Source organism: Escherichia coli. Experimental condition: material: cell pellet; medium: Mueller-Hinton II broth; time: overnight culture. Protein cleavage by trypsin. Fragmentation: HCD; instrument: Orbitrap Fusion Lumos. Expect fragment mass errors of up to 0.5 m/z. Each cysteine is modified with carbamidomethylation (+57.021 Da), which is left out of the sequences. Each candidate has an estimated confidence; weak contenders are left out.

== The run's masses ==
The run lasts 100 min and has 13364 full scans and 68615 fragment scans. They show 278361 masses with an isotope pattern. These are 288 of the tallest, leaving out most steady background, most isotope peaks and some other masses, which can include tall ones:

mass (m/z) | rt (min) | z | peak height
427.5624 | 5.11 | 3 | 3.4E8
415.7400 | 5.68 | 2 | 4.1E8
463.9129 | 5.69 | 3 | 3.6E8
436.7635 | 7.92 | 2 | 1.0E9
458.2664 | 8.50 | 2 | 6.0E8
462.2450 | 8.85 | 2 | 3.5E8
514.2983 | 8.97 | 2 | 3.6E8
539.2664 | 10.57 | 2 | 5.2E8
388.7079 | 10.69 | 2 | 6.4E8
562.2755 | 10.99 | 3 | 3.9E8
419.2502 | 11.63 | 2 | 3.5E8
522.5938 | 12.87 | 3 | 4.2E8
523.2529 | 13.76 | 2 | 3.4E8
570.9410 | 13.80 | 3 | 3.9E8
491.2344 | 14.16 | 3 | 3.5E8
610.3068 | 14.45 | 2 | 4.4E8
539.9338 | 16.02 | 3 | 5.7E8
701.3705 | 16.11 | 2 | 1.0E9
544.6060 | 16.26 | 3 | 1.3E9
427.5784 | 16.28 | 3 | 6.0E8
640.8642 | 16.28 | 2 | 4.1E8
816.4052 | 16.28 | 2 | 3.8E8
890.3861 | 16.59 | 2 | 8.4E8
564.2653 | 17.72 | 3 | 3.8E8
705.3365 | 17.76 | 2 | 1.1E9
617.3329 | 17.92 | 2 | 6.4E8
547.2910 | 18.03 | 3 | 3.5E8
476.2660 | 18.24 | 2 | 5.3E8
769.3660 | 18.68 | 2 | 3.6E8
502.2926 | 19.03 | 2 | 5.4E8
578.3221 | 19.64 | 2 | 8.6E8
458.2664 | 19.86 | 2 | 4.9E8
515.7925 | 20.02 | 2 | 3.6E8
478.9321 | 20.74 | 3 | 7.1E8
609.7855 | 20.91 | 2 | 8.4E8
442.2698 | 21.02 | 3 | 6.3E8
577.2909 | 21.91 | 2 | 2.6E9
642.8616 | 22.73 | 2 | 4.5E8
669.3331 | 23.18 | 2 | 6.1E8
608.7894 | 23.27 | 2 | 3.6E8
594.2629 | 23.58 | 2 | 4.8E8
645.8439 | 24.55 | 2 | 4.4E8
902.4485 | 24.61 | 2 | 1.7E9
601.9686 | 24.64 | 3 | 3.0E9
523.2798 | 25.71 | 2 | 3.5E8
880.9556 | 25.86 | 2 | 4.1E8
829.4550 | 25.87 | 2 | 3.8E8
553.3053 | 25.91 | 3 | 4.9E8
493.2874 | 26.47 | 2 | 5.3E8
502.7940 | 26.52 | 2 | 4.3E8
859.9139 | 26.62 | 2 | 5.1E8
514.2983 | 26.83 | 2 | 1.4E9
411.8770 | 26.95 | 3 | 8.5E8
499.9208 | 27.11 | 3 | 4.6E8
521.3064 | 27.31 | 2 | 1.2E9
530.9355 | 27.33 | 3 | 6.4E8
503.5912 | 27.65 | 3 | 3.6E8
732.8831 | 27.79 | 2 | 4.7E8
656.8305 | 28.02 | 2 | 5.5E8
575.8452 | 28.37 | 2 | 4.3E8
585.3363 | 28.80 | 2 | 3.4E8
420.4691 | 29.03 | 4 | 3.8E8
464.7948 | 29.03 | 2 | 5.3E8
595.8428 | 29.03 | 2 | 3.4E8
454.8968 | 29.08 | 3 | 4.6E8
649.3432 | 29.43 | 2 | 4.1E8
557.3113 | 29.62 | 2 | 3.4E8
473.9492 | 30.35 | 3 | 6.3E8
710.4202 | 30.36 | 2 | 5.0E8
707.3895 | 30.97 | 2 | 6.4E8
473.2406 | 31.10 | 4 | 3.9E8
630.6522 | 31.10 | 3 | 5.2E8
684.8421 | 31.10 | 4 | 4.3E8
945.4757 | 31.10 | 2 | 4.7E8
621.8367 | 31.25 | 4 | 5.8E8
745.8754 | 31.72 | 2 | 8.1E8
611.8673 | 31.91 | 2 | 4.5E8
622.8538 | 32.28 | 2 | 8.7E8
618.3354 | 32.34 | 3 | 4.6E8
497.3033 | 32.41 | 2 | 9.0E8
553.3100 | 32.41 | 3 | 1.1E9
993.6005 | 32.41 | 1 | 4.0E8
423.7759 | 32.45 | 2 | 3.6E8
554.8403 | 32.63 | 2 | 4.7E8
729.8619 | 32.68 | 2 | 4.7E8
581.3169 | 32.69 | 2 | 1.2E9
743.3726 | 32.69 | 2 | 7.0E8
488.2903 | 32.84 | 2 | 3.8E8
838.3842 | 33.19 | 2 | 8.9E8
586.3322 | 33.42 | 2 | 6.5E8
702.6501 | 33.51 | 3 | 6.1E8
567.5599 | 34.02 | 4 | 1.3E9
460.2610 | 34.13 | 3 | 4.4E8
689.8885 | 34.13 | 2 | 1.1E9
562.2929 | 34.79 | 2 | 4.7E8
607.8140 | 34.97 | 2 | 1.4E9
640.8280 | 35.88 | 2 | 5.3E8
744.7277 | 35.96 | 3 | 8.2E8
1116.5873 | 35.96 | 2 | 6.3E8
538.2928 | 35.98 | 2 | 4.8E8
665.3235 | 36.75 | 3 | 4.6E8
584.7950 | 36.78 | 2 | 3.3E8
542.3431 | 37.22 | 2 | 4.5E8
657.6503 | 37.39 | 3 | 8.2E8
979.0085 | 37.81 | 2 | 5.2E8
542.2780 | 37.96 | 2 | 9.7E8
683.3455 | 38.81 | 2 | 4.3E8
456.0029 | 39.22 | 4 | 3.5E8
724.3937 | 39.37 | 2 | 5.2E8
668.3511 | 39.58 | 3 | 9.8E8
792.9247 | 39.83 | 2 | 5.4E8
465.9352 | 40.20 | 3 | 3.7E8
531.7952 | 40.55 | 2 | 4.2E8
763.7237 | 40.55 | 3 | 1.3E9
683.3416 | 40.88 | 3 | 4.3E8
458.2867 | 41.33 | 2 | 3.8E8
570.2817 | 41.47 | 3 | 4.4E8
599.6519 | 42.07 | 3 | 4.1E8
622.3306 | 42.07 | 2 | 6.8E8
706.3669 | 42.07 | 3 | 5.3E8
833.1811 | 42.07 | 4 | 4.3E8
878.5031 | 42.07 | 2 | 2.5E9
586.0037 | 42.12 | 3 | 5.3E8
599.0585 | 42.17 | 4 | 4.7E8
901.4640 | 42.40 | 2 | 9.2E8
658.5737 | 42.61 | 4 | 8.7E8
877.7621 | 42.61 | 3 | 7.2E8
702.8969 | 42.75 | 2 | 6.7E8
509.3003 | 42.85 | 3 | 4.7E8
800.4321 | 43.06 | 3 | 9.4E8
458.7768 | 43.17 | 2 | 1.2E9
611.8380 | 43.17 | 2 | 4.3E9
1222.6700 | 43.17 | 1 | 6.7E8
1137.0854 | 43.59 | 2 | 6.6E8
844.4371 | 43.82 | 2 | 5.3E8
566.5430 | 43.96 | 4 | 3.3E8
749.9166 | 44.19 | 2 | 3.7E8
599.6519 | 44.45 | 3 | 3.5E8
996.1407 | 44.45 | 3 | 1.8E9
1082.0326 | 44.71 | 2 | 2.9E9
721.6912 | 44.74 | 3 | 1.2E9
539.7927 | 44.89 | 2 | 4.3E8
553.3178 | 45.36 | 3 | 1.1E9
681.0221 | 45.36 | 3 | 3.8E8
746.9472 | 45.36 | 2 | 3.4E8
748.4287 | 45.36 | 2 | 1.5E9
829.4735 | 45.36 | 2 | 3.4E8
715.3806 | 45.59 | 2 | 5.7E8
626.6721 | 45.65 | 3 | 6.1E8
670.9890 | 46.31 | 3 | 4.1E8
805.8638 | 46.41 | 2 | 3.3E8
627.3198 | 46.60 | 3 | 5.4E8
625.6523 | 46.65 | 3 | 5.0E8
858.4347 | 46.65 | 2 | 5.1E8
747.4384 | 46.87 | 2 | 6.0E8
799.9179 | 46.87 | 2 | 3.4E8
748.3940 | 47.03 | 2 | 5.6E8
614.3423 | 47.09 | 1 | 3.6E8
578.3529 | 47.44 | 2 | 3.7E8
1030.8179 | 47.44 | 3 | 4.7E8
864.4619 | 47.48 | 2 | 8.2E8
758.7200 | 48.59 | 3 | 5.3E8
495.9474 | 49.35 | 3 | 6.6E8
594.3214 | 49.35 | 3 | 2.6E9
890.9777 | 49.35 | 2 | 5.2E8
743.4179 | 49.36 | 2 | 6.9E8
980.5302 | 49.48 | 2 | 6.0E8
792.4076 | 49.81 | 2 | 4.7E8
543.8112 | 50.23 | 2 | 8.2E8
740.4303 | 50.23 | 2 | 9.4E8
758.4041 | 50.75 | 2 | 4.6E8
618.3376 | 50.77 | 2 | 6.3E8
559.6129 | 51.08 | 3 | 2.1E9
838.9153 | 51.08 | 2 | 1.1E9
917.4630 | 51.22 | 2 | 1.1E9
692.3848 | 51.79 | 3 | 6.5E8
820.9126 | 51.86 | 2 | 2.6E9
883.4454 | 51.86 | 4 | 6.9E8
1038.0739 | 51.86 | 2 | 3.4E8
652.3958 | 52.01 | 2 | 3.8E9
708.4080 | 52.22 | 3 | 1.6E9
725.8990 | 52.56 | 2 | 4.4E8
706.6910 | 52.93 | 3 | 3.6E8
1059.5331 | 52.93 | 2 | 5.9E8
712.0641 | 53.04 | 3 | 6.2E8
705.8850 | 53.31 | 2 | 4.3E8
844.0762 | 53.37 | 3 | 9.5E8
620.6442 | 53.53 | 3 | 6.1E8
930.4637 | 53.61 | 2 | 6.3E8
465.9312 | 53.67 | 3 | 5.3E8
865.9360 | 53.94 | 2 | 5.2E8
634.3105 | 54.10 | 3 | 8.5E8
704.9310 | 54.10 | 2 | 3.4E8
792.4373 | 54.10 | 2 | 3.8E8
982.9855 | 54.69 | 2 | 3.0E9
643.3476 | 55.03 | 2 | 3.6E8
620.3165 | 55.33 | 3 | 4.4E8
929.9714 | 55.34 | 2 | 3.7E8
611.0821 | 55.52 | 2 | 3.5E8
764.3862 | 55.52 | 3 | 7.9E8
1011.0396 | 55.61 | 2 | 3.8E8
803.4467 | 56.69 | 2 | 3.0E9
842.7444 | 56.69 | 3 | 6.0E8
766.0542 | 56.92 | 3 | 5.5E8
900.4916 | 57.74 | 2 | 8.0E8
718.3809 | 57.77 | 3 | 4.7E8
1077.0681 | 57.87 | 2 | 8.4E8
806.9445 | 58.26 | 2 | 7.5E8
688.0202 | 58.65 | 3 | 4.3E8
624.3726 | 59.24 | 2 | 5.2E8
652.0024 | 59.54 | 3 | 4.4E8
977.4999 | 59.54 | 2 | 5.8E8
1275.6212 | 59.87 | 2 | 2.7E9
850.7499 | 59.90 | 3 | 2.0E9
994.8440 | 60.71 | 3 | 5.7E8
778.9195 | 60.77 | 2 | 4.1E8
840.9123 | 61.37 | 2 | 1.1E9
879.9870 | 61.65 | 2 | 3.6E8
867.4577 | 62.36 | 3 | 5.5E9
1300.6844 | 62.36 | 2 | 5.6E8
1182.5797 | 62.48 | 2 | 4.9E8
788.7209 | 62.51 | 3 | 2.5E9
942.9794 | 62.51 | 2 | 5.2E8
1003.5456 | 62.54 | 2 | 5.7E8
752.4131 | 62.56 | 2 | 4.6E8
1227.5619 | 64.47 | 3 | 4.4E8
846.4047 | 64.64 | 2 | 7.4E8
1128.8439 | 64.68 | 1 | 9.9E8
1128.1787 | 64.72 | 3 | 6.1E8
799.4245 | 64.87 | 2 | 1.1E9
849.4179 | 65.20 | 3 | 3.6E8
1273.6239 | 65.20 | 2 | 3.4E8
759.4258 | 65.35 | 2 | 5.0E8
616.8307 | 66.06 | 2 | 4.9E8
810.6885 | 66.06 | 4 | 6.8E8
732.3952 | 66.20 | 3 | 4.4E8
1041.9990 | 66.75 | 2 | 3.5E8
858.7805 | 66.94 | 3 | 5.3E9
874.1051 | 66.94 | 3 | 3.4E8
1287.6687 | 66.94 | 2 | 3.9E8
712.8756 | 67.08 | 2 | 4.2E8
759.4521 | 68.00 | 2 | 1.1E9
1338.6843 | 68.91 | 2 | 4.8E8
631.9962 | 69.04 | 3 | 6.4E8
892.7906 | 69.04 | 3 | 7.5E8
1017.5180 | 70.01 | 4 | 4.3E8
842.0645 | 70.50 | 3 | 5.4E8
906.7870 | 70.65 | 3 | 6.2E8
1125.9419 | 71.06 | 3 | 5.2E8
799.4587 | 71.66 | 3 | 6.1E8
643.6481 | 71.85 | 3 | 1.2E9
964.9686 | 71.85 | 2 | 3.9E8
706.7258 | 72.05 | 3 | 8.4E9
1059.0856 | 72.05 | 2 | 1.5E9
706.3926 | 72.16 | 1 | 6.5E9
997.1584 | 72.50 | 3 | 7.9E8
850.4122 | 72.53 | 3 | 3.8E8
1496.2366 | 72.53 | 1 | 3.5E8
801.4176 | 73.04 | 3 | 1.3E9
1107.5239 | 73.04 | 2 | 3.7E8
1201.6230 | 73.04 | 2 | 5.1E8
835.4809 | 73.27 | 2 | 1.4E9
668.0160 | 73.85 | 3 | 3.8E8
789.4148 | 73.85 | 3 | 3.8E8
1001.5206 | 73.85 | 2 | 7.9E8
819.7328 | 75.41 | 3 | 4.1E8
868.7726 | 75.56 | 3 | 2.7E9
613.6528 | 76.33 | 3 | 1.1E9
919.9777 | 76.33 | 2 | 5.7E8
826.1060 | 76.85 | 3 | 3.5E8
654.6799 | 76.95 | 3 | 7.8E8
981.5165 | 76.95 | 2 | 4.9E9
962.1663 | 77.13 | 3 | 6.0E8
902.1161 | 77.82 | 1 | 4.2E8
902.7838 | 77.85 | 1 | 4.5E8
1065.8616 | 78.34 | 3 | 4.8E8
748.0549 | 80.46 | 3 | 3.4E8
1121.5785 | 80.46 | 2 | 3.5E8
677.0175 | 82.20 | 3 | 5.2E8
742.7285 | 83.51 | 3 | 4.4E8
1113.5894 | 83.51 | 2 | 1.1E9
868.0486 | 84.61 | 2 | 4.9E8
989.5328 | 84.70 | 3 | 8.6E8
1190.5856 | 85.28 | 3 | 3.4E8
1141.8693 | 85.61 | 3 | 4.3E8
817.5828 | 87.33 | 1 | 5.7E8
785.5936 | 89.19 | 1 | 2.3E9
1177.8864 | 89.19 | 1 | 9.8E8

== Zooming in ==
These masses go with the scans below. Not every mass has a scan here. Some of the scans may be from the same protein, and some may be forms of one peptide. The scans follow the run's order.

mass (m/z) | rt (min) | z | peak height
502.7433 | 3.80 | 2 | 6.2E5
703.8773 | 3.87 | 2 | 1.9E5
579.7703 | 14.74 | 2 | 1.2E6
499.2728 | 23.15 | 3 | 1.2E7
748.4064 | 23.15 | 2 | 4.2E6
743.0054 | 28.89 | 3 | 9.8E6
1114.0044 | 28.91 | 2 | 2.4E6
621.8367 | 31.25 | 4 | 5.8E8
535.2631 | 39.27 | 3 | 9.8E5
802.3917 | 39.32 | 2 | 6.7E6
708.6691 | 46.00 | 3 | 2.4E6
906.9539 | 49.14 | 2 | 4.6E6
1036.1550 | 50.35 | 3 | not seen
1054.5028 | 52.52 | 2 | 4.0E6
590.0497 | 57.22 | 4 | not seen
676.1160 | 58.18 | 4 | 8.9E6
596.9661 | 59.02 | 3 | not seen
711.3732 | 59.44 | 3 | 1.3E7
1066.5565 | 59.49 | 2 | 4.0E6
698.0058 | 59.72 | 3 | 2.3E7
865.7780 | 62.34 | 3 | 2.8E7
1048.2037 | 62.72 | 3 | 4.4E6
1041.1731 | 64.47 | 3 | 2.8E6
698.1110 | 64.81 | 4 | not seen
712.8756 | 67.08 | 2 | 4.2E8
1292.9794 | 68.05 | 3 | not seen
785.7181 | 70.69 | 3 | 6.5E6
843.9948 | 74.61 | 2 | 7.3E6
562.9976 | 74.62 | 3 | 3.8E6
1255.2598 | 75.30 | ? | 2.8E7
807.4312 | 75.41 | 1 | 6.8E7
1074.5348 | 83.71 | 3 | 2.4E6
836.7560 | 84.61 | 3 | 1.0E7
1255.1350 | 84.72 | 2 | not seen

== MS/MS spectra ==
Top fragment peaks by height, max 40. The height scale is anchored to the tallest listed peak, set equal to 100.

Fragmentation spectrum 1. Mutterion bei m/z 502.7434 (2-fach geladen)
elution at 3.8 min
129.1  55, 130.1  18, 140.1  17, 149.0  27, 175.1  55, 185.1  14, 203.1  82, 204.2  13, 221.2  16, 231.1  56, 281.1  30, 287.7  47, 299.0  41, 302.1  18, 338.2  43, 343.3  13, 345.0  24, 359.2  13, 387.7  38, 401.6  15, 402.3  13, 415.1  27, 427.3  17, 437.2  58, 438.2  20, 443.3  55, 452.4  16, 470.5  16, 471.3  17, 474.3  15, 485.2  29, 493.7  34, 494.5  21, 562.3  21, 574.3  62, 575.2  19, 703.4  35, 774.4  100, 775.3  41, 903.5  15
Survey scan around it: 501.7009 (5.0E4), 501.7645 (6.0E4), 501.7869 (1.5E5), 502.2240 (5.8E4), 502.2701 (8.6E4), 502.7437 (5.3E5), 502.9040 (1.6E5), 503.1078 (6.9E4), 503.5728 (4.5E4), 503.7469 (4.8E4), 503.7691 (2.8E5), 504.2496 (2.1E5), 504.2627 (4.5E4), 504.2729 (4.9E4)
Assigned peaks:
mz,ion
175.1,y(1)+ +R
338.2,y(2)+ +Y
437.2,y(3)+ +V
574.3,y(4)+ +H
287.7,y(4)++
703.4,y(5)+ +E
774.4,y(6)+ +A
387.7,y(6)++
903.5,y(7)+ +E
452.4,y(7)++
231.1,b(2)+ +TE
302.1,b(3)+ +A
343.3,y(5)-H2O++
203.1,a(2)+
493.7,prec-H2O++
438.2,y(3)+ M+1
575.2,y(4)+ M+1
775.3,y(6)+ M+1
Assignment: TEAEHVYR
Match confidence: near certain, 99%
Alternative assignments: none
From: 6-phosphogluconate phosphatase (yieH, P31467)

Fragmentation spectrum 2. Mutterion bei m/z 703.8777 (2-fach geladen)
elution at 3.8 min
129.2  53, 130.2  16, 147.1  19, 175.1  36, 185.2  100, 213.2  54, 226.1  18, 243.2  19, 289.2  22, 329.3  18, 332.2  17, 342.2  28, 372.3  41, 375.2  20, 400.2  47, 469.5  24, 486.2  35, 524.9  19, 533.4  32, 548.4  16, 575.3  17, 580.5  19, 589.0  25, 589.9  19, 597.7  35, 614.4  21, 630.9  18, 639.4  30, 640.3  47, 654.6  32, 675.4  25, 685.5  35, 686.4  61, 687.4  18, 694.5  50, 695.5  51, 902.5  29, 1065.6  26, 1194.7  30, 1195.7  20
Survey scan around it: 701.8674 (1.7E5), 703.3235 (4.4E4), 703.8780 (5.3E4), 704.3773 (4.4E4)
Assigned peaks:
mz,ion
147.1,y(1)+ +K
372.3,y(3)+ +PQ
486.2,y(4)+ +N
614.4,y(5)+ +K
902.5,y(7)+ +CK
1065.6,y(8)+ +Y
533.4,y(8)++
1194.7,y(9)+ +E
597.7,y(9)++
654.6,y(10)++ +I
213.2,b(2)+ +VI
342.2,b(3)+ +E
630.9,b(10)++
129.2,y(1)-H2O+
589.0,y(9)-H2O++
185.2,a(2)+
694.5,prec-H2O++
1195.7,y(9)+ M+1
Assignment: VIEYCKKNPQK
Match confidence: near certain, 99%
Alternative assignments: none
From: Acid stress chaperone HdeB (hdeB, P0AET2)

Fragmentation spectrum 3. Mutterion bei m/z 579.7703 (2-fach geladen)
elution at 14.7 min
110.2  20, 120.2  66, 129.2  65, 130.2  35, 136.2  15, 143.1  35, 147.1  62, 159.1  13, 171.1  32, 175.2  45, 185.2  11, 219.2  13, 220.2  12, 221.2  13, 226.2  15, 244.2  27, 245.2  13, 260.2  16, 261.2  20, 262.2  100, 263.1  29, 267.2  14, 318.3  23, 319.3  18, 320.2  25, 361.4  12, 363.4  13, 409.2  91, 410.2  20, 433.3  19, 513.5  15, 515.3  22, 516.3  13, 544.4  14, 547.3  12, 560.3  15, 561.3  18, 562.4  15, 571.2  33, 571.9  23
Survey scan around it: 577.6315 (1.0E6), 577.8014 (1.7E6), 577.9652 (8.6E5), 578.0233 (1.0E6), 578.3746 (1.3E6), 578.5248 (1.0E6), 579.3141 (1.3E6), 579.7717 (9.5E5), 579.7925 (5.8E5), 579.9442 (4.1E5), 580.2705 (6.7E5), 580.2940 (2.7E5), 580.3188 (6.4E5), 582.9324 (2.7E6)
Assigned peaks:
mz,ion
175.2,y(1)+ +R
547.3,y(4)+ +GWE
320.2,b(2)+ +RY
129.2,a(1)+
571.2,prec-H2O++
136.2,imm Y
159.1,imm W
Assignment: RYYEGWER
Match confidence: very likely, 90%
Alternative assignments: none
From: Tellurite methyltransferase (tehB, P25397)

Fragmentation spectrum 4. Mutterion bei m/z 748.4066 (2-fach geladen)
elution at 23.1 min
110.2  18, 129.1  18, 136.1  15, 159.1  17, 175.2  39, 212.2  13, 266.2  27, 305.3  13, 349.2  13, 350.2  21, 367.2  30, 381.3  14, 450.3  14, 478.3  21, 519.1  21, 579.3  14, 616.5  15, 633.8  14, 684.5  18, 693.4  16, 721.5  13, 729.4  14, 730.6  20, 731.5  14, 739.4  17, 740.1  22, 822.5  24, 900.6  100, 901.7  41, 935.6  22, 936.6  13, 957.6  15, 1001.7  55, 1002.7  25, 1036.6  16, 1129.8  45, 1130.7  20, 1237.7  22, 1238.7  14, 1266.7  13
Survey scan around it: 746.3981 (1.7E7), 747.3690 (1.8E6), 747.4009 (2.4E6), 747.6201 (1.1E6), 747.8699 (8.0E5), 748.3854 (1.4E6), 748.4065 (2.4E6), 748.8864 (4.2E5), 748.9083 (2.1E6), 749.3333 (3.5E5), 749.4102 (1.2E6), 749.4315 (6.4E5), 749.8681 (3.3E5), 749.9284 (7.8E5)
Assigned peaks:
mz,ion
175.2,y(1)+ +R
900.6,y(8)+
1001.7,y(9)+ +T
1129.8,y(10)+ +Q
1266.7,y(11)+ +H
684.5,y(12)++ +T
367.2,b(3)+ +QTH
693.4,b(6)+ +QTP
1036.6,b(9)+ +VIM
519.1,b(9)++
212.2,b(2)-H2O+
349.2,b(3)-H2O+
350.2,b(3)-NH3+
478.3,b(4)-NH3+
579.3,b(5)-NH3+
739.4,prec-H2O++
110.2,imm H
901.7,y(8)+ M+1
1002.7,y(9)+ M+1
1130.7,y(10)+ M+1
Assignment: QTHQTPVIMLTAR
Match confidence: near certain, 99%
Alternative assignments: none
From: Transcriptional regulatory protein CpxR (cpxR, P0AE89)

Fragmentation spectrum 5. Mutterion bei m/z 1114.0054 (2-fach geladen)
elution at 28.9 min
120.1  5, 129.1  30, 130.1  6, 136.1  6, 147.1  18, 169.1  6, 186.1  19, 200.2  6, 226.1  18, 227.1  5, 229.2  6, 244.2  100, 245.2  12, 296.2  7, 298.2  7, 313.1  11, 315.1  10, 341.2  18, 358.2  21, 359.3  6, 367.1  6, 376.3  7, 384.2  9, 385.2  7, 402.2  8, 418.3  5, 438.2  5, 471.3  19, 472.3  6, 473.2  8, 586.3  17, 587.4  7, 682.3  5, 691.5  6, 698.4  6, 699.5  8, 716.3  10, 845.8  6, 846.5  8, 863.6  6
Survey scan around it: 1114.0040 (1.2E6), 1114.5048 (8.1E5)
Assigned peaks:
mz,ion
147.1,y(1)+ +K
244.2,y(2)+ +P
358.2,y(3)+ +N
471.3,y(4)+ +L
586.3,y(5)+ +D
699.5,y(6)+ +I
846.5,y(7)+ +F
186.1,b(2)+ +AN
315.1,b(3)+ +E
402.2,b(4)+ +S
473.2,b(5)+ +A
716.3,b(7)+ +KD
129.1,y(1)-H2O+
226.1,y(2)-H2O+
341.2,y(3)-NH3+
169.1,b(2)-NH3+
298.2,b(3)-NH3+
384.2,b(4)-H2O+
698.4,b(7)-H2O+
120.1,imm F
359.3,y(3)+ M+1
472.3,y(4)+ M+1
587.4,y(5)+ M+1
Assignment: ANESAKDM(+15.99)TCQEFIDLNPK
Match confidence: near certain, 99%
Alternative assignments: none
From: Acid stress chaperone HdeB (hdeB, P0AET2)

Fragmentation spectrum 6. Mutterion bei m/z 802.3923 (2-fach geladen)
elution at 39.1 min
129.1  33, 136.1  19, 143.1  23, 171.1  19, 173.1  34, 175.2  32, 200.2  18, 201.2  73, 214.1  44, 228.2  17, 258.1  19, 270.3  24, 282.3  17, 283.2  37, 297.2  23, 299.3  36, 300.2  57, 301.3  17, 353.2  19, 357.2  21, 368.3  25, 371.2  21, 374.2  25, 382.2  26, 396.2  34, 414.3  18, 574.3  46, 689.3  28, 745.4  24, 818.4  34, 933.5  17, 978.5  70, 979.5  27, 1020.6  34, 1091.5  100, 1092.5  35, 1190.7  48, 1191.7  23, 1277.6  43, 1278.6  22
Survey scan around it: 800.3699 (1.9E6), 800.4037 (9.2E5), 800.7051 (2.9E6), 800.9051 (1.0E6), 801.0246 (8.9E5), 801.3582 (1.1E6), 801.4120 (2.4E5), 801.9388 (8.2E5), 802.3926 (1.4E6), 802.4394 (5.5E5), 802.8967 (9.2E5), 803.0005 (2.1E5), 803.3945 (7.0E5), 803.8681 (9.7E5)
Assigned peaks:
mz,ion
175.2,y(1)+ +R
374.2,y(4)+ +AAG
574.3,y(6)+ +AE
689.3,y(7)+ +D
818.4,y(8)+ +E
978.5,y(9)+ +C
1091.5,y(10)+ +L
1190.7,y(11)+ +V
1277.6,y(12)+ +S
214.1,b(3)+ +VGG
414.3,b(5)+ +LS
357.2,y(4)-NH3+
396.2,b(5)-H2O+
129.1,a(2)+
299.3,a(4)+
979.5,y(9)+ M+1
1092.5,y(10)+ M+1
1191.7,y(11)+ M+1
1278.6,y(12)+ M+1
Assignment: VGGLSVLCEDAEAAGR
Match confidence: near certain, 99%
Alternative assignments: none
From: a variant or close relative of Aromatic-amino-acid aminotransferase (tyrB, P04693)

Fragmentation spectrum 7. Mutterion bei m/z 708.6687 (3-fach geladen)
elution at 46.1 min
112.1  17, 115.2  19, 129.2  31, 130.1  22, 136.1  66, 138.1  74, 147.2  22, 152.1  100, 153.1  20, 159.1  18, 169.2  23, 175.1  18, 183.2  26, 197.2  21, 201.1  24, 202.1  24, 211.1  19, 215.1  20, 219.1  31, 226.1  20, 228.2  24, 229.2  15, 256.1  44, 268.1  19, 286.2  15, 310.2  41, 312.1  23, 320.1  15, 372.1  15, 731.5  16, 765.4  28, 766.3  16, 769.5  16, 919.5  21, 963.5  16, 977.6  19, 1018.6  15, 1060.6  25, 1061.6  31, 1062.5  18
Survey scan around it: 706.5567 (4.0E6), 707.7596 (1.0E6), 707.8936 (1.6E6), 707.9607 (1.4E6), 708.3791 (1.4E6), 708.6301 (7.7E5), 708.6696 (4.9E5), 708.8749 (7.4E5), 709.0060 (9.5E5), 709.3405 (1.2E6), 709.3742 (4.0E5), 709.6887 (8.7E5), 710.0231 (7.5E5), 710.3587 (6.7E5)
Assigned peaks:
mz,ion
147.2,y(1)+ +K
310.2,y(2)+ +Y
256.1,y(4)++ +TV
1018.6,y(8)+
769.5,y(11)++ +WWM(+15.99)
219.1,b(2)+ +AM(+15.99)
320.1,b(3)+ +T
129.2,y(1)-H2O+
201.1,b(2)-H2O+
136.1,imm Y
159.1,imm W
Assignment: AM(+15.99)TPVAWWM(+15.99)LHEETVYK
Match confidence: very likely, 90%
Alternative assignments: none
From: Acid stress chaperone HdeB (hdeB, P0AET2)

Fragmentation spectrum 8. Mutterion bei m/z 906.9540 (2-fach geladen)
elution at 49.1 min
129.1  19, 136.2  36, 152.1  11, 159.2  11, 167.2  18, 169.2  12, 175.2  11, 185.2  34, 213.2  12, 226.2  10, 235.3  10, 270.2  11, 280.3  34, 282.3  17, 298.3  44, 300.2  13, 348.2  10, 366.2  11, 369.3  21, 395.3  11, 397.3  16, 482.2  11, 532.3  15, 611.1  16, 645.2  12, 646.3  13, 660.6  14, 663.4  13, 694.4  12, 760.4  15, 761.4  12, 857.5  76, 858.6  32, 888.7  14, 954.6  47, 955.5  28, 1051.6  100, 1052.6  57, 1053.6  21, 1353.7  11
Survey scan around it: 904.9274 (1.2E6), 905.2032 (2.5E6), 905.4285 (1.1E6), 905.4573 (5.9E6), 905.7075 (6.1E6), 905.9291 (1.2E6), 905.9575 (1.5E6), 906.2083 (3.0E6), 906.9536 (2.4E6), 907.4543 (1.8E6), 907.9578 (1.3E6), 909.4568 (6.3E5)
Assigned peaks:
mz,ion
760.4,y(6)+
857.5,y(7)+ +P
954.6,y(8)+ +P
1051.6,y(9)+ +P
366.2,b(3)+ +YSD
1053.6,b(10)+
129.1,y(1)-H2O+
348.2,b(3)-H2O+
532.3,b(5)-H2O+
646.3,y(5)-NH3+ or b(6)-NH3+
663.4,y(5)+ or b(6)+
159.2,imm W
858.6,y(7)+ M+1
955.5,y(8)+ M+1
1052.6,y(9)+ M+1
Assignment: YSDPSIVPPPPAWQMK
Match confidence: very likely, 90%
Alternative assignments: none
From: Cytochrome b561 homolog 1 (yodB, P76345)

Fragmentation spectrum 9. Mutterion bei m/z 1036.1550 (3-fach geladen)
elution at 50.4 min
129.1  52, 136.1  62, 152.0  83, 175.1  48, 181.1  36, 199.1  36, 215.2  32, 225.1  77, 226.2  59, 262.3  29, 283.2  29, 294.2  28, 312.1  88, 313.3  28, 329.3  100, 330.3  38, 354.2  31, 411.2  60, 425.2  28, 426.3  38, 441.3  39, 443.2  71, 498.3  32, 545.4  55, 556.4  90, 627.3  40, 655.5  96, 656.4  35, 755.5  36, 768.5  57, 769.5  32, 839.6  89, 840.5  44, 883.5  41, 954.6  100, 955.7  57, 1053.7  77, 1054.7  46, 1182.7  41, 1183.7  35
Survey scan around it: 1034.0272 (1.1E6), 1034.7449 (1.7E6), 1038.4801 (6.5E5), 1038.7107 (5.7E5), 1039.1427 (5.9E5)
Assigned peaks:
mz,ion
175.1,y(1)+ +R
329.3,y(3)+ +PG
443.2,y(4)+ +N
556.4,y(5)+ +L
655.5,y(6)+ +V
768.5,y(7)+ +L
839.6,y(8)+ +A
954.6,y(9)+ +D
1053.7,y(10)+ +V
1182.7,y(11)+ +E
225.1,b(2)+ +SH
411.2,b(3)+ +W
498.3,b(4)+ +S
627.3,b(5)+ +E
755.5,b(6)+ +Q
883.5,b(7)+ +Q
425.2,y(4)-H2O+
656.4,y(6)+ M+1
769.5,y(7)+ M+1
840.5,y(8)+ M+1
955.7,y(9)+ M+1
1054.7,y(10)+ M+1
1183.7,y(11)+ M+1
Assignment: SHWSEQQQNNDN(+0.98)GSPTLEVDALVLNPGR
Match confidence: likely, 65%
Alternative assignments: SHWSEQQQNN(+0.98)DNGSPTLEVDALVLNPGR [long shot, 10%]; SHWSEQQQN(+0.98)NDNGSPTLEVDALVLNPGR [long shot, 10%]
Same sequence; the site is what is uncertain.
From: Transcriptional regulatory protein CpxR (cpxR, P0AE89)

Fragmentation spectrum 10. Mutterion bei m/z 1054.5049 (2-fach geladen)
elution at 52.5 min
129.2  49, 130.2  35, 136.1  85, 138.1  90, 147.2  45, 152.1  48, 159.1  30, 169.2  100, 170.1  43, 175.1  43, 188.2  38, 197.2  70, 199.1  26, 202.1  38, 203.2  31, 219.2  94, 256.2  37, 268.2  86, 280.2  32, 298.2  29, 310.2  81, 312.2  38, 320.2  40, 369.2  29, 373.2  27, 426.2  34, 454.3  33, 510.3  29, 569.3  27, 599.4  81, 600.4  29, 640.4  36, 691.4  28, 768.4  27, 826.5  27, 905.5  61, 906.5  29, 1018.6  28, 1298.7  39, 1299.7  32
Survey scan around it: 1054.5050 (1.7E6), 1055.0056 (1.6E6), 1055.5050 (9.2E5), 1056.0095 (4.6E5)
Relative to scan 7, the neutral mass is about 15.99 Da lighter. Shared peaks include that scan's b(2)+, b(3)+, y(1)+, y(2)+ and y(8)+.
Assigned peaks:
mz,ion
147.2,y(1)+ +K
310.2,y(2)+ +Y
510.3,y(4)+ +TV
768.4,y(6)+ +EE
905.5,y(7)+ +H
1018.6,y(8)+ +L
219.2,b(2)+ +AM(+15.99)
320.2,b(3)+ +T
129.2,y(1)-H2O+
569.3,b(6)-H2O+
136.1,imm Y
159.1,imm W
906.5,y(7)+ M+1
Assignment: AM(+15.99)TPVAWWMLHEETVYK
Match confidence: near certain, 98%
Alternative assignments: none
From: Acid stress chaperone HdeB (hdeB, P0AET2)

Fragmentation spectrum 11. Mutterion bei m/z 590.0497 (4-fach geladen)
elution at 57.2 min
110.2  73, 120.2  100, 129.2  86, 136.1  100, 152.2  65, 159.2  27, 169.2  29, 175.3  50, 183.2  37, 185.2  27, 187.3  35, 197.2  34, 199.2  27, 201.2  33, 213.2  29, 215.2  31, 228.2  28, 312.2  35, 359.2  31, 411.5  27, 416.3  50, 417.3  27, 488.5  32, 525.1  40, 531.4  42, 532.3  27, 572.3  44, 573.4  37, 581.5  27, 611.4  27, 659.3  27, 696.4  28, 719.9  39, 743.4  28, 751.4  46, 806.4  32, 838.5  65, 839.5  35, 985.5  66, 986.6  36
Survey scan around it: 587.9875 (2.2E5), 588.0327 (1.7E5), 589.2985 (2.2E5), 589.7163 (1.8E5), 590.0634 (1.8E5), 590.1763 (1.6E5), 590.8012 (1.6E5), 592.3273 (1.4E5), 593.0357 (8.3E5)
Assigned peaks:
mz,ion
175.3,y(1)+ +R
152.2,y(2)++ +Q
416.3,y(3)+ +I
531.4,y(4)+ +D
751.4,y(6)+ +GY
838.5,y(7)+ +S
985.5,y(8)+ +F
719.9,y(12)++
228.2,b(2)+ +LN
359.2,b(3)+ +M
110.2,imm H
120.2,imm F
136.1,imm Y
839.5,y(7)+ M+1
986.6,y(8)+ M+1
Assignment: LNMLHYFPDKLFSGYDIQR
Match confidence: near certain, 99%
Alternative assignments: none
From: 6-phosphogluconate phosphatase (yieH, P31467)

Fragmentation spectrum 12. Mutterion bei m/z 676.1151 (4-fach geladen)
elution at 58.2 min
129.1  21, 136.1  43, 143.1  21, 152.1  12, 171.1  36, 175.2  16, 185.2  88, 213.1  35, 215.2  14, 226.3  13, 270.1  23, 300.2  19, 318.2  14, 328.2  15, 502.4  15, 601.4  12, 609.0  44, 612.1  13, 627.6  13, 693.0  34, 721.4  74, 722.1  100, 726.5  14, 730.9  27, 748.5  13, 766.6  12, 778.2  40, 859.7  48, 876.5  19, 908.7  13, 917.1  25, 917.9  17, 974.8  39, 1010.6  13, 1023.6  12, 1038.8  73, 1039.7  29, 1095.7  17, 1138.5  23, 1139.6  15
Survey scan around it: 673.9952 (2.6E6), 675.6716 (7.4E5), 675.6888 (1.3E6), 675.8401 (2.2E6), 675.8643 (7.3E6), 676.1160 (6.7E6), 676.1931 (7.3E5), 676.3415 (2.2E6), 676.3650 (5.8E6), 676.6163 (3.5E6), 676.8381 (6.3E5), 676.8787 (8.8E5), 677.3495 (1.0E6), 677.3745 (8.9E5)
Assigned peaks:
mz,ion
175.2,y(1)+ +R
609.0,y(10)++
721.4,y(12)++ +PK
778.2,y(13)++ +L
859.7,y(14)++ +Y
917.1,y(15)++ +D
974.8,y(16)++ +D
1038.8,y(18)++ +GA
693.0,y(18)+++
213.1,b(2)+ +VL
270.1,b(3)+ +G
748.5,b(20)+++
328.2,y(3)-NH3+
726.5,y(6)-NH3+
185.2,a(2)+
136.1,imm Y
Assignment: VLGLELGADDYLPKPFNDRELVAR selected as M+1
Match confidence: very likely, 85%
Alternative assignments: none
From: Transcriptional regulatory protein CpxR (cpxR, P0AE89)

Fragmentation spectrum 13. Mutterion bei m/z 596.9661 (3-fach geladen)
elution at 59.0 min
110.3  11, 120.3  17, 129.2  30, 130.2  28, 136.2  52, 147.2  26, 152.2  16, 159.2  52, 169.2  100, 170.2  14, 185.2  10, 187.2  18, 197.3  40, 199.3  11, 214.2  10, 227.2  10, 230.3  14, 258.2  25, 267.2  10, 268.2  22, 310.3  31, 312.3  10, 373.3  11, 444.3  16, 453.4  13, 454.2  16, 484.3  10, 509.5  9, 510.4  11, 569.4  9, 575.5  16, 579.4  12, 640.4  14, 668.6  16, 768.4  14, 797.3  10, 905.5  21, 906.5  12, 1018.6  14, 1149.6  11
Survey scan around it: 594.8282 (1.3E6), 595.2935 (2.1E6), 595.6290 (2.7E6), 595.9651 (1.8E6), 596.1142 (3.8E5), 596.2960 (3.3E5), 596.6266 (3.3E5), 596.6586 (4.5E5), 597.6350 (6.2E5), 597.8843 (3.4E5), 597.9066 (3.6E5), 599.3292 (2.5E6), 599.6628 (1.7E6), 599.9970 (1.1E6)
Against scan 10, the neutral mass is about 319.12 Da lighter. Shared peaks include scan 10's y(1)+, y(2)+, y(4)+, y(6)+, y(7)+ and y(8)+.
Assigned peaks:
mz,ion
147.2,y(1)+ +K
310.3,y(2)+ +Y
510.4,y(4)+ +TV
768.4,y(6)+ +EE
905.5,y(7)+ +H
453.4,y(7)++
1018.6,y(8)+ +L
1149.6,y(9)+ +M
575.5,y(9)++
668.6,y(10)++ +W
797.3,y(12)++ +AW
197.3,b(2)+ +PV
268.2,b(3)+ +A
454.2,b(4)+ +W
129.2,y(1)-H2O+
444.3,y(7)-H2O++
169.2,a(2)+
640.4,b(5)+ or b(10)++
110.3,imm H
136.2,imm Y
159.2,imm W
906.5,y(7)+ M+1
Assignment: PVAWWMLHEETVYK
Match confidence: near certain, 99%
Alternative assignments: none
From: Acid stress chaperone HdeB (hdeB, P0AET2)

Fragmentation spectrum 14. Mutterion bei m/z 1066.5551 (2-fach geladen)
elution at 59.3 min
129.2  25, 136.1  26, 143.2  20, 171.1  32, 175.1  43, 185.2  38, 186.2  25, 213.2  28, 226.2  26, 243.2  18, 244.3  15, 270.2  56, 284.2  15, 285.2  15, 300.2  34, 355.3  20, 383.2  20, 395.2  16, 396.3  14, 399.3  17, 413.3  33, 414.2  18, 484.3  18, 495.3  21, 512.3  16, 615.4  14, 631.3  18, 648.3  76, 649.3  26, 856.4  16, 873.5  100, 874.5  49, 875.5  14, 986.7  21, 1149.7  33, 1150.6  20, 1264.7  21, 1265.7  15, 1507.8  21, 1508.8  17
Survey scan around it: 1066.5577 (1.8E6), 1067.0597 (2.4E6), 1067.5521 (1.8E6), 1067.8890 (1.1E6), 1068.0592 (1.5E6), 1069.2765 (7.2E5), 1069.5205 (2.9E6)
Assigned peaks:
mz,ion
175.1,y(1)+ +R
648.3,y(5)+
873.5,y(7)+ +PK
986.7,y(8)+ +L
1149.7,y(9)+ +Y
1264.7,y(10)+ +D
1507.8,y(13)+ +GAD
213.2,b(2)+ +VL
270.2,b(3)+ +G
383.2,b(4)+ +L
512.3,b(5)+ +E
631.3,y(5)-NH3+
856.4,y(7)-NH3+
495.3,b(5)-NH3+
185.2,a(2)+
355.3,a(4)+
484.3,a(5)+
136.1,imm Y
649.3,y(5)+ M+1
874.5,y(7)+ M+1
1150.6,y(9)+ M+1
1265.7,y(10)+ M+1
1508.8,y(13)+ M+1
Assignment: VLGLELGADDYLPKPFNDR
Match confidence: near certain, 99%
Alternative assignments: none
From: Transcriptional regulatory protein CpxR (cpxR, P0AE89)

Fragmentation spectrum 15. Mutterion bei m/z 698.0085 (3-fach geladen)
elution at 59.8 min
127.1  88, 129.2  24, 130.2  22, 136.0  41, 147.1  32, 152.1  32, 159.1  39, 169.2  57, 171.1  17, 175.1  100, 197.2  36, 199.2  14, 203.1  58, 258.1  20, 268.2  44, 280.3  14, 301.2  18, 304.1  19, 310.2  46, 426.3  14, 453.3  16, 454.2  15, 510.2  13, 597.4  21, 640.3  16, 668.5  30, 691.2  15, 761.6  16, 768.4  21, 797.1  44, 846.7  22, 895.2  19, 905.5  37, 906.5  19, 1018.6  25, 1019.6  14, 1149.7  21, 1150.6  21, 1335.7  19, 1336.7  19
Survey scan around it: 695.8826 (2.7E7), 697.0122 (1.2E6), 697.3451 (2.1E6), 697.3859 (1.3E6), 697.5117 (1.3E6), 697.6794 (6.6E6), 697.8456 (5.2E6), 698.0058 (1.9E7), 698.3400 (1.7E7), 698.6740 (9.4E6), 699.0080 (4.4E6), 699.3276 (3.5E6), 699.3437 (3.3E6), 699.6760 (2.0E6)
Compared with scan 10, this peptide measures about 15.99 Da lighter. Recurring here: that scan's y(1)+, y(2)+, y(4)+, y(6)+, y(7)+ and y(8)+. Moved by the same mass: scan 10's b(2)+ to 203.1, b(3)+ to 304.1.
Assigned peaks:
mz,ion
147.1,y(1)+ +K
310.2,y(2)+ +Y
510.2,y(4)+ +TV
768.4,y(6)+ +EE
905.5,y(7)+ +H
453.3,y(7)++
1018.6,y(8)+ +L
1149.7,y(9)+ +M
1335.7,y(10)+ +W
668.5,y(10)++
761.6,y(11)++ +W
797.1,y(12)++ +A
846.7,y(13)++ +V
895.2,y(14)++ +P
203.1,b(2)+ +AM
304.1,b(3)+ +T
129.2,y(1)-H2O+
175.1,a(2)+
136.0,imm Y
159.1,imm W
906.5,y(7)+ M+1
1019.6,y(8)+ M+1
1336.7,y(10)+ M+1
Assignment: AMTPVAWWMLHEETVYK
Match confidence: near certain, 99%
Alternative assignments: none
From: Acid stress chaperone HdeB (hdeB, P0AET2)

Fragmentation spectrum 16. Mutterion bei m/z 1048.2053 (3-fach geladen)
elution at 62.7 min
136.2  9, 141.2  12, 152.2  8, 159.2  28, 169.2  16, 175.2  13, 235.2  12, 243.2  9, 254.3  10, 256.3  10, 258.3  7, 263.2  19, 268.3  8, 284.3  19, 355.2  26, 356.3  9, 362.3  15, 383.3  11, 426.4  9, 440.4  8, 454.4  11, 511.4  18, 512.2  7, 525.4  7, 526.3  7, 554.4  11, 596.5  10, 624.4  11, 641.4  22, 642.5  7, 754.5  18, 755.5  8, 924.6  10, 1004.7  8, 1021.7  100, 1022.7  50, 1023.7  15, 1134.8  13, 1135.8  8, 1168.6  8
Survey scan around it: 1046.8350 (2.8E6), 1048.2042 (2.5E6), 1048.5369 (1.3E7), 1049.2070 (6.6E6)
Assigned peaks:
mz,ion
175.2,y(1)+ +R
554.4,y(4)+ +HIE
641.4,y(5)+ +S
754.5,y(6)+ +I
924.6,y(8)+ +GI
1021.7,y(9)+ +P
1134.8,y(10)+ +L
169.2,b(2)+ +AP
355.2,b(3)+ +W
454.4,b(4)+ +V
511.4,b(5)+ +G
256.3,b(5)++
624.4,b(6)+ +I
1168.6,b(11)+
1004.7,y(9)-NH3+
141.2,a(2)+
426.4,a(4)+
159.2,imm W
356.3,b(3)+ M+1
642.5,y(5)+ M+1
755.5,y(6)+ M+1
1022.7,y(9)+ M+1
1135.8,y(10)+ M+1
Assignment: APWVGITQDEAVAQNADNQLPGIISHIER
Match confidence: near certain, 99%
Alternative assignments: none
From: Transcriptional regulator ModE (modE, P0A9G9)

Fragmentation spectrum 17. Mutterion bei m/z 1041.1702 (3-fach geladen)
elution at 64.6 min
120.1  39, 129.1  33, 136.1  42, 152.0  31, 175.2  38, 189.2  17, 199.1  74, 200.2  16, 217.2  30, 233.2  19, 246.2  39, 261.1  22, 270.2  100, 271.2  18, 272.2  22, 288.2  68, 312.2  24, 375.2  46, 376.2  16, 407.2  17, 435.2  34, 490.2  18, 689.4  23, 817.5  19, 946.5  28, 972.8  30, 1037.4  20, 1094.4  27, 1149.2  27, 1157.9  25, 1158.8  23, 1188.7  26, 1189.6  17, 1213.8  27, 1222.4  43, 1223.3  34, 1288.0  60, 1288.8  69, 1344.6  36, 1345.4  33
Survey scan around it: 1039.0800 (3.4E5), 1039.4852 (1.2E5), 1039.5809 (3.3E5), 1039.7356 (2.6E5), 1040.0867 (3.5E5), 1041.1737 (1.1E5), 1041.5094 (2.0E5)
Assigned peaks:
mz,ion
175.2,y(1)+ +R
246.2,y(2)+ +A
375.2,y(3)+ +E
490.2,y(4)+ +D
689.4,y(6)+ +AK
817.5,y(7)+ +Q
946.5,y(8)+ +E
1188.7,y(10)+ +EI
972.8,y(16)++
1037.4,y(17)++ +E
1157.9,y(19)++ +QL
1222.4,y(20)++ +E
1288.0,y(21)++ +M
1344.6,y(22)++ +L
217.2,b(2)+ +DT
288.2,b(3)+ +A
435.2,b(4)+ +F
199.1,b(2)-H2O+
270.2,b(3)-H2O+
189.2,a(2)+
407.2,a(4)+
120.1,imm F
376.2,y(3)+ M+1
1189.6,y(10)+ M+1
Assignment: DTAFLMEQLELREELDEIEQAKDEAR
Match confidence: near certain, 99%
Alternative assignments: none
From: Co-chaperone protein HscB (hscB, P0A6M1)

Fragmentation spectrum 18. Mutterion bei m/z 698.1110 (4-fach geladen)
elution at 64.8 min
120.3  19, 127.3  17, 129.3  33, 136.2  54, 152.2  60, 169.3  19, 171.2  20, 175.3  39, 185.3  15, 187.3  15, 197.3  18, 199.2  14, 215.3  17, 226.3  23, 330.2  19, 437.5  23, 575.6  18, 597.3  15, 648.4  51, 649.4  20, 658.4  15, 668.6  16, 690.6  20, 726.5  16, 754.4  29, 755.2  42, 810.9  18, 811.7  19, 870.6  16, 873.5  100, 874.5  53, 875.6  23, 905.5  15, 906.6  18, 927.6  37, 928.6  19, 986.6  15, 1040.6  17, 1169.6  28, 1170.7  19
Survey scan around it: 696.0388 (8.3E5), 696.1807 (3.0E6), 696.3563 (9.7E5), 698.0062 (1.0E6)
Relative to scan 14, this peptide measures about 657.32 Da heavier. Shared peaks include that scan's y(1)+, y(5)+, y(7)+ and y(8)+. Shifted by that mass: scan 14's b(2)+ to 870.6 (b(8)+ here), b(3)+ to 927.6 (b(9)+ here), b(4)+ to 1040.6 (b(10)+ here), b(5)+ to 1169.6 (b(11)+ here).
Assigned peaks:
mz,ion
175.3,y(1)+ +R
648.4,y(5)+
873.5,y(7)+ +PK
437.5,y(7)++
986.6,y(8)+ +L
575.6,y(9)++ +Y
690.6,y(11)++ +DD
754.4,y(13)++ +GA
810.9,y(14)++ +L
658.4,b(6)+
870.6,b(8)+ +VL
927.6,b(9)+ +G
1040.6,b(10)+ +L
1169.6,b(11)+ +E
120.3,imm F
136.2,imm Y
649.4,y(5)+ M+1
874.5,y(7)+ M+1
928.6,b(9)+ M+1
1170.7,b(11)+ M+1
Assignment: GSELDRVLGLELGADDYLPKPFNDR
Match confidence: near certain, 99%
Alternative assignments: none
From: Transcriptional regulatory protein CpxR (cpxR, P0AE89)

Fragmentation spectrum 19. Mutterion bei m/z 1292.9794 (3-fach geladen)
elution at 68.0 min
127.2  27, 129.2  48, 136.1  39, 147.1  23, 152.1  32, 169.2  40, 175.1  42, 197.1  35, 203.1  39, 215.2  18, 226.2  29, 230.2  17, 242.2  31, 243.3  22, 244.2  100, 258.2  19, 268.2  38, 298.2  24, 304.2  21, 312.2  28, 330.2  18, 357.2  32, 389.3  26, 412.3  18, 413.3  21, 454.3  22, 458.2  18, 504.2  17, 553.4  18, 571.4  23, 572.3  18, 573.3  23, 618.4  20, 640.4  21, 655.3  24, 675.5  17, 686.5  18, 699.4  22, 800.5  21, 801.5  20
Assigned peaks:
mz,ion
147.1,y(1)+ +K
244.2,y(2)+ +P
357.2,y(3)+ +I
699.4,y(6)+ +LTQ
458.2,y(8)++ +TD
203.1,b(2)+ +AM
304.2,b(3)+ +T
571.4,b(6)+ +PVA
129.2,y(1)-H2O+
226.2,y(2)-H2O+
553.4,b(6)-H2O+
175.1,a(2)+
136.1,imm Y
Assignment: AMTPVAWWMLHEETVYKGGDTVTLNETDLTQIPK selected as M+2
Match confidence: very likely, 85%
Alternative assignments: none
From: Acid stress chaperone HdeB (hdeB, P0AET2)

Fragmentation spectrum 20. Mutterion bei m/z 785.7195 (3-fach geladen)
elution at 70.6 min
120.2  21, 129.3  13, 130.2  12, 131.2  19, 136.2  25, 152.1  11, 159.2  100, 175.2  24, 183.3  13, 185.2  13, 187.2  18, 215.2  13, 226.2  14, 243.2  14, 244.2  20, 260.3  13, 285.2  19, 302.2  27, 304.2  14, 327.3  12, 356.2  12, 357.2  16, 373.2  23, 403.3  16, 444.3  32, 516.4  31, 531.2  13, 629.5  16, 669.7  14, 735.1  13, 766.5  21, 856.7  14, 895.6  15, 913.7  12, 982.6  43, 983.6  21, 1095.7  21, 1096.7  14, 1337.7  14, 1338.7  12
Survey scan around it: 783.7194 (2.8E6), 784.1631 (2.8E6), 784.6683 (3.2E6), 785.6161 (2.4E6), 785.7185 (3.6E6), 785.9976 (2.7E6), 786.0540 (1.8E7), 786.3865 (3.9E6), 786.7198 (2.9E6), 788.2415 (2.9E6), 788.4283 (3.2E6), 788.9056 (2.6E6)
Assigned peaks:
mz,ion
175.2,y(1)+ +R
304.2,y(2)+ +E
403.3,y(3)+ +V
516.4,y(4)+ +L
629.5,y(5)+ +I
766.5,y(6)+ +H
895.6,y(7)+ +E
982.6,y(8)+ +S
1095.7,y(9)+ +L
1337.7,y(11)+ +NQ
669.7,y(11)++
735.1,y(12)++ +M
856.7,y(14)++ +NE
531.2,b(5)+
444.3,b(8)++ +INE
327.3,b(3)-H2O+
131.2,a(2)+
983.6,y(8)+ M+1
1096.7,y(9)+ M+1
1338.7,y(11)+ M+1
Assignment: SAWDAINEMNQLSEHILVER
Match confidence: near certain, 99%
Alternative assignments: none
From: Transcriptional regulator ModE (modE, P0A9G9)

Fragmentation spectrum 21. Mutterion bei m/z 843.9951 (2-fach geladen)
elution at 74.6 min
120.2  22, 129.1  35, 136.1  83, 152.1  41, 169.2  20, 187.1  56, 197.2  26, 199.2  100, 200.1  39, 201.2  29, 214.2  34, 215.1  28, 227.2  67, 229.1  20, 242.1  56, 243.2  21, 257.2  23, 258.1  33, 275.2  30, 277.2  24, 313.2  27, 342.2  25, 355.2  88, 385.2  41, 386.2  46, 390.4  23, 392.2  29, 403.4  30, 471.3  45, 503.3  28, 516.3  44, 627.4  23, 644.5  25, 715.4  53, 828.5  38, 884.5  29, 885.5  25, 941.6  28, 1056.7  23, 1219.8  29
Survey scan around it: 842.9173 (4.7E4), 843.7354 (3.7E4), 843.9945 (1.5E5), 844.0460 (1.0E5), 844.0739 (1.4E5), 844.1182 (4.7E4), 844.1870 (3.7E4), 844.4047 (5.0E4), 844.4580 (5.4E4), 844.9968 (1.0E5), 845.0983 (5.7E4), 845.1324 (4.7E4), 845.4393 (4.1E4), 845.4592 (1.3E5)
Assigned peaks:
mz,ion
275.2,y(2)+ +QK
403.4,y(3)+ +Q
516.3,y(4)+ +I
644.5,y(5)+ +Q
715.4,y(6)+ +A
828.5,y(7)+ +L
941.6,y(8)+ +L
471.3,y(8)++
1056.7,y(9)+ +D
1219.8,y(10)+ +Y
227.2,b(2)+ +LI
355.2,b(3)+ +Q
129.1,y(1)-H2O+
257.2,y(2)-H2O+
258.1,y(2)-NH3+
385.2,y(3)-H2O+
386.2,y(3)-NH3+
627.4,y(5)-NH3+
199.2,a(2)+
136.1,imm Y
Assignment: LIQLYDLLAQIQQK
Match confidence: near certain, 99%
Alternative assignments: none
From: Transcriptional regulator ModE (modE, P0A9G9)

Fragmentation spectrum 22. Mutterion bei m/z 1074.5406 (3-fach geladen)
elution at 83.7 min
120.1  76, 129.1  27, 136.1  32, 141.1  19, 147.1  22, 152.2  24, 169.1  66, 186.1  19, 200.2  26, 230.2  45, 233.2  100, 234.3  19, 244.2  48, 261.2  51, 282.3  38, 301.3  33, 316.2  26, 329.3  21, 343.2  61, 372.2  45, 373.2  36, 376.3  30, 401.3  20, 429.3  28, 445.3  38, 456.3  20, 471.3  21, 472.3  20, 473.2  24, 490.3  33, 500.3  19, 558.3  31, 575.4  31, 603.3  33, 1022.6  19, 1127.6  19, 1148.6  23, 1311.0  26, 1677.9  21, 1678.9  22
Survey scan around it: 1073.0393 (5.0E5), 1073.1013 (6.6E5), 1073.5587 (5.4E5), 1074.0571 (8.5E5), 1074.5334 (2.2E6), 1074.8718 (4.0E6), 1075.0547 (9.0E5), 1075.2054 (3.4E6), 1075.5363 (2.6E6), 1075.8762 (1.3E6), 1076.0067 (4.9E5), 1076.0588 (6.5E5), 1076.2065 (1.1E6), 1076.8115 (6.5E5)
Assigned peaks:
mz,ion
147.1,y(1)+ +K
575.4,y(5)+
1022.6,y(9)+
261.2,b(2)+ +FI
376.3,b(3)+ +D
490.3,b(4)+ +N
603.3,b(5)+ +L
129.1,y(1)-H2O+
471.3,y(4)-NH3+
558.3,y(5)-NH3+
473.2,b(4)-NH3+
233.2,a(2)+
120.1,imm F
Assignment: FIDNLPAIFAGTFNHALLEDASECSDLLK
Match confidence: very likely, 90%
Alternative assignments: none
From: Deoxyguanosinetriphosphate triphosphohydrolase (dgt, Q8X8Y9)

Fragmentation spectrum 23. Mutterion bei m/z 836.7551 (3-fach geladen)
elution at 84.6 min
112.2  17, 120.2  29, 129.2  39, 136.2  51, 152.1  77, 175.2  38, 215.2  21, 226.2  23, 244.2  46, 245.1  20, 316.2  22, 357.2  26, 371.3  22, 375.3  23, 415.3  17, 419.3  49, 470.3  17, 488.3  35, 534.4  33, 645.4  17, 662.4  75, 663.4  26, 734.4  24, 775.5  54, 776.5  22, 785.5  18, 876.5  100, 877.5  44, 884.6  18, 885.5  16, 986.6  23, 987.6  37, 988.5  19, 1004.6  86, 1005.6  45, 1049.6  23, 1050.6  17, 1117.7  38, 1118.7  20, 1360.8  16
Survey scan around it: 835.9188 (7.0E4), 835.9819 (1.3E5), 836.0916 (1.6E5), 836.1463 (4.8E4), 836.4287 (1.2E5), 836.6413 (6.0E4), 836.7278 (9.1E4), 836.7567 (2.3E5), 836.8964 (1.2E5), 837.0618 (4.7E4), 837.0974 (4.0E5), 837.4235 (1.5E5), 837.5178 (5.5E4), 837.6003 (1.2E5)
Assigned peaks:
mz,ion
175.2,y(1)+ +R
419.3,y(3)+ +ML
534.4,y(4)+ +D
662.4,y(5)+ +Q
775.5,y(6)+ +I
876.5,y(7)+ +T
1004.6,y(8)+ +Q
1117.7,y(9)+ +L
1360.8,y(11)+ +NE
375.3,b(3)+ +MDK
488.3,b(4)+ +I
734.4,b(6)+ +FV
1049.6,b(9)+ +DEA
645.4,y(5)-NH3+
986.6,y(8)-H2O+
357.2,b(3)-H2O+
470.3,b(4)-H2O+
987.6,y(8)-NH3+ or b(17)++
120.2,imm F
663.4,y(5)+ M+1
776.5,y(6)+ M+1
877.5,y(7)+ M+1
1005.6,y(8)+ M+1
1050.6,b(9)+ M+1
1118.7,y(9)+ M+1
Assignment: MDKIFVDEAVNELQTIQDMLR
Match confidence: near certain, 99%
Alternative assignments: none
From: Ribosomal protein uL3 glutamine methyltransferase (prmB, P39199)

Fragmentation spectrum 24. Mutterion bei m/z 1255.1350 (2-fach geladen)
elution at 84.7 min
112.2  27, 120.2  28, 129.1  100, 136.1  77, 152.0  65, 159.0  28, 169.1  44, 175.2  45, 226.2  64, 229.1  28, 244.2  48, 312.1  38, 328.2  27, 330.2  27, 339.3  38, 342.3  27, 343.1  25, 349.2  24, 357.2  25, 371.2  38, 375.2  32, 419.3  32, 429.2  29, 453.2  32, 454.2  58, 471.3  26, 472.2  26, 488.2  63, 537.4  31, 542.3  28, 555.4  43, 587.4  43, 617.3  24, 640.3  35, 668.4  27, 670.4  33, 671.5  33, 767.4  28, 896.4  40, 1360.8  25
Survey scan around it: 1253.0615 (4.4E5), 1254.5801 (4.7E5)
Assigned peaks:
mz,ion
175.2,y(1)+ +R
419.3,y(3)+ +ML
1360.8,y(11)+
375.2,b(3)+ +MDK
488.2,b(4)+ +I
229.1,b(2)-H2O+
357.2,b(3)-H2O+
471.3,b(4)-NH3+
617.3,b(5)-H2O+
120.2,imm F
Assignment: MDKIFVDEAVNELQTIQDMLR selected as M+1
Match confidence: likely, 75%
Alternative assignments: none
From: Ribosomal protein uL3 glutamine methyltransferase (prmB, P39199), if the peptide is right

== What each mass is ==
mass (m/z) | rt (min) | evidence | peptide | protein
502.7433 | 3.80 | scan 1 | TEAEHVYR | yieH
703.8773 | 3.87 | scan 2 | VIEYCKKNPQK | hdeB
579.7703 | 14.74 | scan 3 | RYYEGWER | tehB
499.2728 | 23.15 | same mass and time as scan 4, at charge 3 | QTHQTPVIMLTAR | cpxR
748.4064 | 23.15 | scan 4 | QTHQTPVIMLTAR | cpxR
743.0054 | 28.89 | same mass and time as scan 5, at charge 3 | ANESAKDM(+15.99)TCQEFIDLNPK | hdeB
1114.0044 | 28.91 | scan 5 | ANESAKDM(+15.99)TCQEFIDLNPK | hdeB
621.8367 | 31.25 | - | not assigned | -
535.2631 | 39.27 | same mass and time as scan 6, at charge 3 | VGGLSVLCEDAEAAGR | a variant or close relative of tyrB
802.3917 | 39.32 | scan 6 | VGGLSVLCEDAEAAGR | a variant or close relative of tyrB
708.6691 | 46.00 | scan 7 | AM(+15.99)TPVAWWM(+15.99)LHEETVYK | hdeB
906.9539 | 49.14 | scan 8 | YSDPSIVPPPPAWQMK | yodB
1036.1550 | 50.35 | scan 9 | SHWSEQQQNNDN(+0.98)GSPTLEVDALVLNPGR (site uncertain) | cpxR
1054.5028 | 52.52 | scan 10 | AM(+15.99)TPVAWWMLHEETVYK | hdeB
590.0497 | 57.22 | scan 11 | LNMLHYFPDKLFSGYDIQR | yieH
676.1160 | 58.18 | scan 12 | VLGLELGADDYLPKPFNDRELVAR selected as M+1 | cpxR
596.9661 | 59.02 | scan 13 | PVAWWMLHEETVYK | hdeB
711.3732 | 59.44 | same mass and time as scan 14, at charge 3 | VLGLELGADDYLPKPFNDR | cpxR
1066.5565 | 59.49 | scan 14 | VLGLELGADDYLPKPFNDR | cpxR
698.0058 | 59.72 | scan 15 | AMTPVAWWMLHEETVYK | hdeB
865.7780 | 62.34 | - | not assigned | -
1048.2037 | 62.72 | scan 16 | APWVGITQDEAVAQNADNQLPGIISHIER | modE
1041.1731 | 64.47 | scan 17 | DTAFLMEQLELREELDEIEQAKDEAR | hscB
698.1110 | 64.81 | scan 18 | GSELDRVLGLELGADDYLPKPFNDR | cpxR
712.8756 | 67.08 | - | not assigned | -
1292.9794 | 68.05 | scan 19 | AMTPVAWWMLHEETVYKGGDTVTLNETDLTQIPK selected as M+2 | hdeB
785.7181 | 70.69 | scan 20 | SAWDAINEMNQLSEHILVER | modE
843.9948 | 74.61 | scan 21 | LIQLYDLLAQIQQK | modE
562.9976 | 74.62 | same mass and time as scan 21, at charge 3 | LIQLYDLLAQIQQK | modE
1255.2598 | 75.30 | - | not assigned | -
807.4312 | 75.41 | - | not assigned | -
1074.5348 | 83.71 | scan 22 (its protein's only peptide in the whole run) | FIDNLPAIFAGTFNHALLEDASECSDLLK | dgt (rests on one peptide)
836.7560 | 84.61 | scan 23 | MDKIFVDEAVNELQTIQDMLR | prmB
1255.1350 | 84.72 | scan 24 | MDKIFVDEAVNELQTIQDMLR selected as M+1 (uncertain) | prmB, if the peptide is right

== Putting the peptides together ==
- Scans 1 and 11: 2 peptides of 6-phosphogluconate phosphatase (yieH, P31467). These scans cover residues 69-76 and 122-140 of its 221 residues.
- Scans 2, 5, 7, 10, 13, 15 and 19: 5 peptides of Acid stress chaperone HdeB (hdeB, P0AET2). These scans cover residues 30-93 of its 108 residues.
- Scans 4, 9, 12, 14 and 18: 5 peptides of Transcriptional regulatory protein CpxR (cpxR, P0AE89). These scans cover residues 68-110 and 118-145 of its 232 residues.
- Scans 16, 20 and 21: 3 peptides of Transcriptional regulator ModE (modE, P0A9G9). These scans cover residues 47-66, 85-98 and 184-212 of its 262 residues.